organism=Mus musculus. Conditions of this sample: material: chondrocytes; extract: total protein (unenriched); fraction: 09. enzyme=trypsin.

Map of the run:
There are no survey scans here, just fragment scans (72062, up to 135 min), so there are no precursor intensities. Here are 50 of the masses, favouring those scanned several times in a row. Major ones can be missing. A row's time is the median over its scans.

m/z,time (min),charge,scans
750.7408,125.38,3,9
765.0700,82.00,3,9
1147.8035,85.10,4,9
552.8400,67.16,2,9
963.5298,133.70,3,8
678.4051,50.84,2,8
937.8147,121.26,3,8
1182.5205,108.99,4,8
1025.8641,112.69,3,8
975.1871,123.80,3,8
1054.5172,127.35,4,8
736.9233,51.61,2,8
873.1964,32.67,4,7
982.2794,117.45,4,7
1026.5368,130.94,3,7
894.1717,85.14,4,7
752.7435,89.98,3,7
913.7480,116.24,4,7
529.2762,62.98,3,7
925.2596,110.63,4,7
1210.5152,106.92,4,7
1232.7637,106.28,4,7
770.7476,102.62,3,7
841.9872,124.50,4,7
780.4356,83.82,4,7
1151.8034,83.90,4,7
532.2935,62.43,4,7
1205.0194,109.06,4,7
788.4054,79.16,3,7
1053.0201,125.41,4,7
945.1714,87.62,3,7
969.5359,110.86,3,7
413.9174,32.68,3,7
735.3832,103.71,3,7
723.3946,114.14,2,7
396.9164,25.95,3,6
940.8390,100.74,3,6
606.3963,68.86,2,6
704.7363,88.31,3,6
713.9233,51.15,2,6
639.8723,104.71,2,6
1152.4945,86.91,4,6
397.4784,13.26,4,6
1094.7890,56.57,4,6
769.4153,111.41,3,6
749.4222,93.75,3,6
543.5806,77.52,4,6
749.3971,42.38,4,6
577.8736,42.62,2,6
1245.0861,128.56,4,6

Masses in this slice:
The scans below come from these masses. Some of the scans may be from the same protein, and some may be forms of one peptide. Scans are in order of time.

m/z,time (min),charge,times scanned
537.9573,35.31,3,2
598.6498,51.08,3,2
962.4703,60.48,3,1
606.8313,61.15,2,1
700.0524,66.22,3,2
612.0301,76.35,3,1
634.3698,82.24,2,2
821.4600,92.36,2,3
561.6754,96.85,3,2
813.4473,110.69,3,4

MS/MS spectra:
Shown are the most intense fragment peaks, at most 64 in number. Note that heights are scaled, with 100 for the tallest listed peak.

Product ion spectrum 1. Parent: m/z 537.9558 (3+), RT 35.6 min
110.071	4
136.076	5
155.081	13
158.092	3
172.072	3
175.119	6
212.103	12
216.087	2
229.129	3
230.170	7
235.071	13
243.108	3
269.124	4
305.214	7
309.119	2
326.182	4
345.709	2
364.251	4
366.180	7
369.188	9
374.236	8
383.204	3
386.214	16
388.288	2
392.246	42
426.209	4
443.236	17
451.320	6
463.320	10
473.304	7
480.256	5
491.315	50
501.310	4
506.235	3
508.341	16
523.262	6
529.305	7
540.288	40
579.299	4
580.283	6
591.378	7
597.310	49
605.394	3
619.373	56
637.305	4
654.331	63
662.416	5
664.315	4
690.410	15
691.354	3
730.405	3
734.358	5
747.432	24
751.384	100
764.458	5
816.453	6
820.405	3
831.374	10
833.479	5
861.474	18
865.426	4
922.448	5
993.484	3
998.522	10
Annotated peaks: {"y1 +R": 175.119, "y4 +PGG": 386.214, "y5 +G": 443.236, "y6 +P": 540.288, "y7 +G": 597.310, "y8 +G": 654.331, "y9 +P": 751.384, "y10 +N": 865.426, "y11 +G": 922.448, "y12 +A": 993.484, "b1 +[TMTpro]-S": 392.246, "b2 +V": 491.315, "b3 +Q": 619.373, "b4 +A": 690.410, "b5 +G": 747.432, "b6 +N": 861.474, "y1-NH3": 158.092, "y4-NH3": 369.188, "y5-NH3": 426.209, "y6-NH3": 523.262, "y7-NH3": 580.283, "y8-NH3": 637.305, "y9-NH3": 734.358, "b2-H2O": 473.304, "b5-NH3": 730.405, "b8-NH3": 998.522, "a1": 364.251, "a2": 463.320, "a3": 591.378, "a4": 662.416, "a6": 833.479, "internal-PG": 155.081, "internal-GN": 172.072, "internal-NP": 212.103, "internal-AGN": 243.108, "internal-GNP": 269.124, "internal-PGGPG": 366.180, "cleaved tag": 305.214}
Peptide: [TMTpro]-SVQAGNPGGPGPGGR 99%

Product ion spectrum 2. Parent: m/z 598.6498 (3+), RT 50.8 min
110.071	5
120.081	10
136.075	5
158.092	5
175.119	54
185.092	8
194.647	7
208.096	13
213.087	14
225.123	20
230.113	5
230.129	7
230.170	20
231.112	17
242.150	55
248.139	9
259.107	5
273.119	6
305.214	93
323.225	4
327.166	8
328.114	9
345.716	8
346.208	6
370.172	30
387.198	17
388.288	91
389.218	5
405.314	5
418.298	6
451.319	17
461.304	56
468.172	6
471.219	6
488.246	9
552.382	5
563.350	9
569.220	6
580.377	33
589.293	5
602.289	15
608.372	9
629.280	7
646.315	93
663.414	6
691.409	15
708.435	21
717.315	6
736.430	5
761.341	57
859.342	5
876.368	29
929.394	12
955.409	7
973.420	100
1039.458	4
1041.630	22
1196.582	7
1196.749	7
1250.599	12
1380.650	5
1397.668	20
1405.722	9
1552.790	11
Annotated peaks: {"y1 +R": 175.119, "y3 +PD": 387.198, "y4 +T": 488.246, "y5 +T": 589.293, "y6 +G": 646.315, "y7 +D": 761.341, "y8 +D": 876.368, "y9 +P": 973.420, "y10 +K[TMTpro]": 1405.722, "y11 +F": 1552.790, "b2 +IQ": 242.150, "b3 +F": 389.218, "y1-NH3": 158.092, "y2-NH3": 273.119, "y3-NH3": 370.172, "y4-NH3": 471.219, "y8-NH3": 859.342, "y9-H2O": 955.409, "b2-NH3": 225.123, "internal-PD-CO": 185.092, "internal-PD": 213.087, "internal-PDD": 328.114, "internal-FK[TMTpro]-CO": 552.382, "internal-FK[TMTpro]": 580.377, "internal-QFK[TMTpro]": 708.435, "Imm-F": 120.081, "cleaved tag": 305.214}
Peptide: IQFK[TMTpro]PDDGTTPDR 99%

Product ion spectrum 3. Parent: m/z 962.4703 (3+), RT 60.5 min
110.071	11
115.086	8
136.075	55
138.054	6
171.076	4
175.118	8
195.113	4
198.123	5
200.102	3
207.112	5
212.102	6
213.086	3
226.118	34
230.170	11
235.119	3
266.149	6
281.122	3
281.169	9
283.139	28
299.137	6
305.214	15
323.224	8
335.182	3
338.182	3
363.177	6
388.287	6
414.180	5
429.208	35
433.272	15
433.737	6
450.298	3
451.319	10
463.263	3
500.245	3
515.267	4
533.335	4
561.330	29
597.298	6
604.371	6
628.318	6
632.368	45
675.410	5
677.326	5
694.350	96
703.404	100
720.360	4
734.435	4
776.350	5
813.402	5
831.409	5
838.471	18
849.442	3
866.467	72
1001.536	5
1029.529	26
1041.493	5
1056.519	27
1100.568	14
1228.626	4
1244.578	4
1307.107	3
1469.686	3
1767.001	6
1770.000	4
Annotated peaks: {"y4": 429.208, "y5 +A": 500.245, "y6 +P": 597.298, "y7 +P": 694.350, "y8 +H": 831.409, "y10 +PQ": 1056.519, "y12 +GM": 1244.578, "y14 +PQ": 1469.686, "b1 +[TMTpro]-Q": 433.272, "b2 +Q": 561.330, "b3 +A": 632.368, "b4 +A": 703.404, "b5 +Y": 866.467, "b6 +Y": 1029.529, "b7 +A": 1100.568, "b8 +Q": 1228.626, "y7-NH3": 677.326, "b5-NH3": 849.442, "a2": 533.335, "a3": 604.371, "a4": 675.410, "a5": 838.471, "a6": 1001.536, "internal-PP": 195.113, "internal-PQ-CO": 198.123, "internal-QA": 200.102, "internal-PQ": 226.118, "internal-HP": 235.119, "internal-PPA": 266.149, "internal-PQG": 283.139, "internal-PQH": 363.177, "internal-PQGM": 414.180, "internal-PQHPPA": 628.318, "Imm-H": 110.071, "Imm-Y": 136.075, "cleaved tag": 305.214}
Peptide: [TMTpro]-QQAAYYAQTSPQGMPQHPPAPQGQ 99%

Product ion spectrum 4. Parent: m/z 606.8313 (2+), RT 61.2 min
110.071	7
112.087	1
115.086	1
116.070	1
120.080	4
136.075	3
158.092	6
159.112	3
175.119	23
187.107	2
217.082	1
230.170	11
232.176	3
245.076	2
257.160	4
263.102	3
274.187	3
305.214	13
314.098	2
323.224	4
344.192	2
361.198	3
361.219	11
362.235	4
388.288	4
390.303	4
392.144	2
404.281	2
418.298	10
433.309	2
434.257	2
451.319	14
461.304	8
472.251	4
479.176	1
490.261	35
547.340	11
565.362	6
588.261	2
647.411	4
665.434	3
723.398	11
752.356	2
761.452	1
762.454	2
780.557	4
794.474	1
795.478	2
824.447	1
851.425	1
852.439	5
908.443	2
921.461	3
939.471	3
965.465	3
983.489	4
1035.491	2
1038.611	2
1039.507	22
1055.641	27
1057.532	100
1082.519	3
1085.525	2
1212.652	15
Annotated peaks: {"y1 +R": 175.119, "y2 +V": 274.187, "y3 +S": 361.219, "y4 +E": 490.261, "y6 +FD": 752.356, "y7 +V": 851.425, "b1 +[TMTpro]-G": 362.235, "b2 +V": 461.304, "b4 +FD": 723.398, "b5 +E": 852.439, "b6 +S": 939.471, "y1-NH3": 158.092, "y2-NH3": 257.160, "y3-NH3": 344.192, "y4-H2O": 472.251, "y5-NH3": 588.261, "b6-H2O": 921.461, "a2": 433.309, "a5": 824.447, "p": 1212.652, "internal-FDE": 392.144, "internal-FDES": 479.176, "Imm-R-NH3": 112.087, "Imm-F": 120.080, "cleaved tag": 305.214}
Peptide: [TMTpro]-GVFDESVR 99%

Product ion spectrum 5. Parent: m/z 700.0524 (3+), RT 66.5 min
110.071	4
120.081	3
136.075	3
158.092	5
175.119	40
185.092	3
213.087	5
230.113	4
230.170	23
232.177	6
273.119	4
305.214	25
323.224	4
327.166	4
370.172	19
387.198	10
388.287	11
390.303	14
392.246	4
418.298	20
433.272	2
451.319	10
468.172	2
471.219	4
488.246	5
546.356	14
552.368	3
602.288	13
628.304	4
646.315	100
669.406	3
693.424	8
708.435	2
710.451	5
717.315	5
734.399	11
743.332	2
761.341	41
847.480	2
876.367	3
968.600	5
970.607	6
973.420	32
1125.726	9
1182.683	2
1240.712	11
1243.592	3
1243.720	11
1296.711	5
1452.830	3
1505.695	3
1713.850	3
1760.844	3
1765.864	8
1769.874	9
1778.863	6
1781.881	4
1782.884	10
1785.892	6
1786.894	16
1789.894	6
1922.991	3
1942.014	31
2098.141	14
Against scan 2, the neutral mass is about 304.21 Da heavier. The peaks in common include scan 2's y1, y3, y4, y6, y7, y8 and y9. Moved by the same mass: scan 2's b2 to 546.356, b3 to 693.424.
Annotated peaks: {"y1 +R": 175.119, "y3 +PD": 387.198, "y4 +T": 488.246, "y6 +GT": 646.315, "y7 +D": 761.341, "y8 +D": 876.367, "y9 +P": 973.420, "b1 +[TMTpro]-I": 418.298, "b2 +Q": 546.356, "b3 +F": 693.424, "b4 +K[TMTpro]": 1125.726, "b6 2+ +PD": 669.406, "b7 +D": 1452.830, "y1-NH3": 158.092, "y2-NH3": 273.119, "y3-NH3": 370.172, "y4-NH3": 471.219, "y6-H2O": 628.304, "y7-H2O": 743.332, "b10-H2O 2+": 847.480, "a1": 390.303, "p": 2098.141, "internal-PD-CO": 185.092, "internal-PD": 213.087, "internal-QFK[TMTpro]": 708.435, "Imm-F": 120.081, "cleaved tag": 305.214}
Peptide: [TMTpro]-IQFK[TMTpro]PDDGTTPDR 99%

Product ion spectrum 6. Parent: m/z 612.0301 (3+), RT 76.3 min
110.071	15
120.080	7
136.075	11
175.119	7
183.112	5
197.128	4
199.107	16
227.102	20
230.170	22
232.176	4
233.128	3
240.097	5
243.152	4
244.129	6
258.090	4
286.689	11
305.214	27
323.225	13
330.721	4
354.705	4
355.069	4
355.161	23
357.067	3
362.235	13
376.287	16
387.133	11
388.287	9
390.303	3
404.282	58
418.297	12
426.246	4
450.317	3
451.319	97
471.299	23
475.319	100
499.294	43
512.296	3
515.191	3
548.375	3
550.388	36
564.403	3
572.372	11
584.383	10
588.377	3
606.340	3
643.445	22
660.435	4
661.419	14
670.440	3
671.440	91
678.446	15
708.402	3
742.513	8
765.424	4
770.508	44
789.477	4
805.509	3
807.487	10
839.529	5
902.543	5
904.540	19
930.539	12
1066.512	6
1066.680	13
Annotated peaks: {"y1 +K[TMTpro]": 451.319, "y2 +V": 550.388, "y3 +Q": 678.446, "y4 +E": 807.487, "y5 +P": 904.540, "b1 +[TMTpro]-V": 404.282, "b2 +A": 475.319, "b3 +P": 572.372, "b4 +V": 671.440, "b5 +V": 770.508, "b6 +C[Carbamidomethyl]": 930.539, "y3-H2O": 660.435, "y3-NH3": 661.419, "y4-H2O": 789.477, "a1": 376.287, "a4": 643.445, "a5": 742.513, "a6": 902.543, "internal-PV": 197.128, "internal-PE-CO": 199.107, "internal-PE": 227.102, "internal-C[Carbamidomethyl]P": 258.090, "internal-PEQ": 355.161, "internal-C[Carbamidomethyl]PE": 387.133, "internal-C[Carbamidomethyl]PEQ": 515.191, "cleaved tag": 305.214}
Peptide: [TMTpro]-VAPVVC[Carbamidomethyl]PEQVK[TMTpro] 99%

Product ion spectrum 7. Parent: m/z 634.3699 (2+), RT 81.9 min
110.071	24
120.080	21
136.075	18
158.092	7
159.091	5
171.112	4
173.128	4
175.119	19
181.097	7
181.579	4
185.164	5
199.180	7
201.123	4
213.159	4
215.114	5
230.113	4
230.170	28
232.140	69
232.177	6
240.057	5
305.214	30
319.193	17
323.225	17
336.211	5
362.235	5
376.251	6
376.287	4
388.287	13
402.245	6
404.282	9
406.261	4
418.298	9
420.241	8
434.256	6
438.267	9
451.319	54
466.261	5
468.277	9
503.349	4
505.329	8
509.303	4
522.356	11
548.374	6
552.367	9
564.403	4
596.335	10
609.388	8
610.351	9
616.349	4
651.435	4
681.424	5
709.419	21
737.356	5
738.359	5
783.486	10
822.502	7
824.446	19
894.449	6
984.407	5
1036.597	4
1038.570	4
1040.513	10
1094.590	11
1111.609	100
Annotated peaks: {"y1 +R": 175.119, "y2 +G": 232.140, "b1 +[TMTpro]-G": 362.235, "b2 +F": 509.303, "b3 +T": 610.351, "b4 +V": 709.419, "b5 +I": 822.502, "b7 +VD": 1036.597, "y1-NH3": 158.092, "y2-NH3": 215.114, "a4": 681.424, "Imm-F": 120.080, "cleaved tag": 305.214}
Peptide: [TMTpro]-GFTVIVDGR 99%

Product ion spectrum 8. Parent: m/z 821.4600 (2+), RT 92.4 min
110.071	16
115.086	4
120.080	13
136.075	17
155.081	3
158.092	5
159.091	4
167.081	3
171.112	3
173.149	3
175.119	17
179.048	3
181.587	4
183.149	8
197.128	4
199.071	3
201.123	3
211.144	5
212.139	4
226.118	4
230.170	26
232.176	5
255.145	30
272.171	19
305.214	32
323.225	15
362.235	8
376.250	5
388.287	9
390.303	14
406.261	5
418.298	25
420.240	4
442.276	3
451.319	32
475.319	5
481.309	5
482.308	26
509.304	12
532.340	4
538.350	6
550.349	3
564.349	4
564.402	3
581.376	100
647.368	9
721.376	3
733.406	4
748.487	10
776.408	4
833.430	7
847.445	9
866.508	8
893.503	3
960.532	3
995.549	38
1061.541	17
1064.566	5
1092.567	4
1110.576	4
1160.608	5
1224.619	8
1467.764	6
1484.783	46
Annotated peaks: {"y1 +R": 175.119, "y2 +P": 272.171, "y4 +PI": 482.308, "y5 +V": 581.376, "y8 +GID": 866.508, "y9 +E": 995.549, "y10 +N[Deamidated]": 1110.576, "y12 +GG": 1224.619, "b1 +[TMTpro]-I": 418.298, "b2 +G": 475.319, "b3 +G": 532.340, "b4 +N[Deamidated]": 647.368, "b5 +E": 776.408, "b6 +G": 833.430, "b8 +ID": 1061.541, "b9 +V": 1160.608, "y1-NH3": 158.092, "y2-NH3": 255.145, "y5-NH3": 564.349, "y10-H2O": 1092.567, "a1": 390.303, "internal-GI": 171.112, "internal-PI-CO": 183.149, "internal-VP": 197.128, "internal-PI": 211.144, "cleaved tag": 305.214}
Peptide: [TMTpro]-IGGN[Deamidated]EGIDVPIPR 99%

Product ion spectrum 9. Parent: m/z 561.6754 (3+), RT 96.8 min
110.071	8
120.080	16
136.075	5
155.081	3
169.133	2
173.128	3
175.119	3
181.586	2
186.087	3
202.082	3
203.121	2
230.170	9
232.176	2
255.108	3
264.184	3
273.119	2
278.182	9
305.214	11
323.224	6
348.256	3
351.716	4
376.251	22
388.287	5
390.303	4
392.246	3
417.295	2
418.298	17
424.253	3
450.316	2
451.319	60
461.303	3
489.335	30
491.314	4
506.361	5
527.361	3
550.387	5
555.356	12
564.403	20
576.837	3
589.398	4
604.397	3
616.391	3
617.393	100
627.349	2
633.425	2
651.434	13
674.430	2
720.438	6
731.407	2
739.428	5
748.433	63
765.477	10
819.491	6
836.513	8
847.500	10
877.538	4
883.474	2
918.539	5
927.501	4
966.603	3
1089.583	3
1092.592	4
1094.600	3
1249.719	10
Annotated peaks: {"y1 +K[TMTpro]": 451.319, "y2 +L": 564.403, "y3 +S": 651.434, "y4 +N": 765.477, "y5 +A": 836.513, "b1 +[TMTpro]-A": 376.251, "b2 +I": 489.335, "b3 +Q": 617.393, "b4 +M": 748.433, "b5 +V": 847.500, "b6 +A": 918.539, "y3-H2O": 633.425, "y5-NH3": 819.491, "b4-NH3": 731.407, "a1": 348.256, "a3": 589.398, "a4": 720.438, "internal-AN": 186.087, "internal-NS": 202.082, "internal-ANS-H2O": 255.108, "internal-ANS": 273.119, "cleaved tag": 305.214}
Peptide: [TMTpro]-AIQMVANSLK[TMTpro] 99%

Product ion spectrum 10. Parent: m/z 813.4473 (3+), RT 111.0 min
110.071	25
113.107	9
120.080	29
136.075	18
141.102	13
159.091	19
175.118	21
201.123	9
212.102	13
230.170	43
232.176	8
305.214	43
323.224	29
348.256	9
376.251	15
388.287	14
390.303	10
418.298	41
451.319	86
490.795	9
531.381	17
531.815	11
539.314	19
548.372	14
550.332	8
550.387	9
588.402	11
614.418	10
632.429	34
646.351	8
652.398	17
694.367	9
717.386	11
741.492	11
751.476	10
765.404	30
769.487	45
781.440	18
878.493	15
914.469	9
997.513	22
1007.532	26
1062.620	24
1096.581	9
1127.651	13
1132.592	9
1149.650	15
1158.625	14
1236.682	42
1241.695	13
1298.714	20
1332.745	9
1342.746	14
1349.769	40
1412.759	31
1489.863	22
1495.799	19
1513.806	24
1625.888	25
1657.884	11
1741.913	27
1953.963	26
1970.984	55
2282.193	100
Annotated peaks: nothing assigned
Peptide: no reliable match
Several fragments fit a peptide of similar m/z: [TMTpro]-GSASSALELTEEELATAEAVR [z=3] - y1 175.118, y6 646.351, b5 694.367, y7 717.386, b6 765.404, b7 878.493, b8 1007.532

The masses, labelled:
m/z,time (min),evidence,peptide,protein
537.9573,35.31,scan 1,[TMTpro]-SVQAGNPGGPGPGGR,Fubp1
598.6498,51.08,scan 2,IQFK[TMTpro]PDDGTTPDR,Fubp1
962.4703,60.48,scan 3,[TMTpro]-QQAAYYAQTSPQGMPQHPPAPQGQ,a variant or close relative of Fubp1
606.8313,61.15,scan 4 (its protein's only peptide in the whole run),[TMTpro]-GVFDESVR,Ints5 (rests on one peptide)
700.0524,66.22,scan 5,[TMTpro]-IQFK[TMTpro]PDDGTTPDR,Fubp1
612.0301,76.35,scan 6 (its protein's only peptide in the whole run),[TMTpro]-VAPVVC[Carbamidomethyl]PEQVK[TMTpro],Impact (rests on one peptide)
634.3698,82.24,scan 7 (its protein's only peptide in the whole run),[TMTpro]-GFTVIVDGR,Sestd1 (rests on one peptide)
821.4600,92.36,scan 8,[TMTpro]-IGGN[Deamidated]EGIDVPIPR,Fubp1
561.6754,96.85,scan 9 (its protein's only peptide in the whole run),[TMTpro]-AIQMVANSLK[TMTpro],Akt2 (rests on one peptide)
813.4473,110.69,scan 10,unknown,-

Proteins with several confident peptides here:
- Scans 1, 2, 3, 5 and 8: 4 peptides of Far upstream element-binding protein 1 (Fubp1, Q91WJ8) or of its close relatives.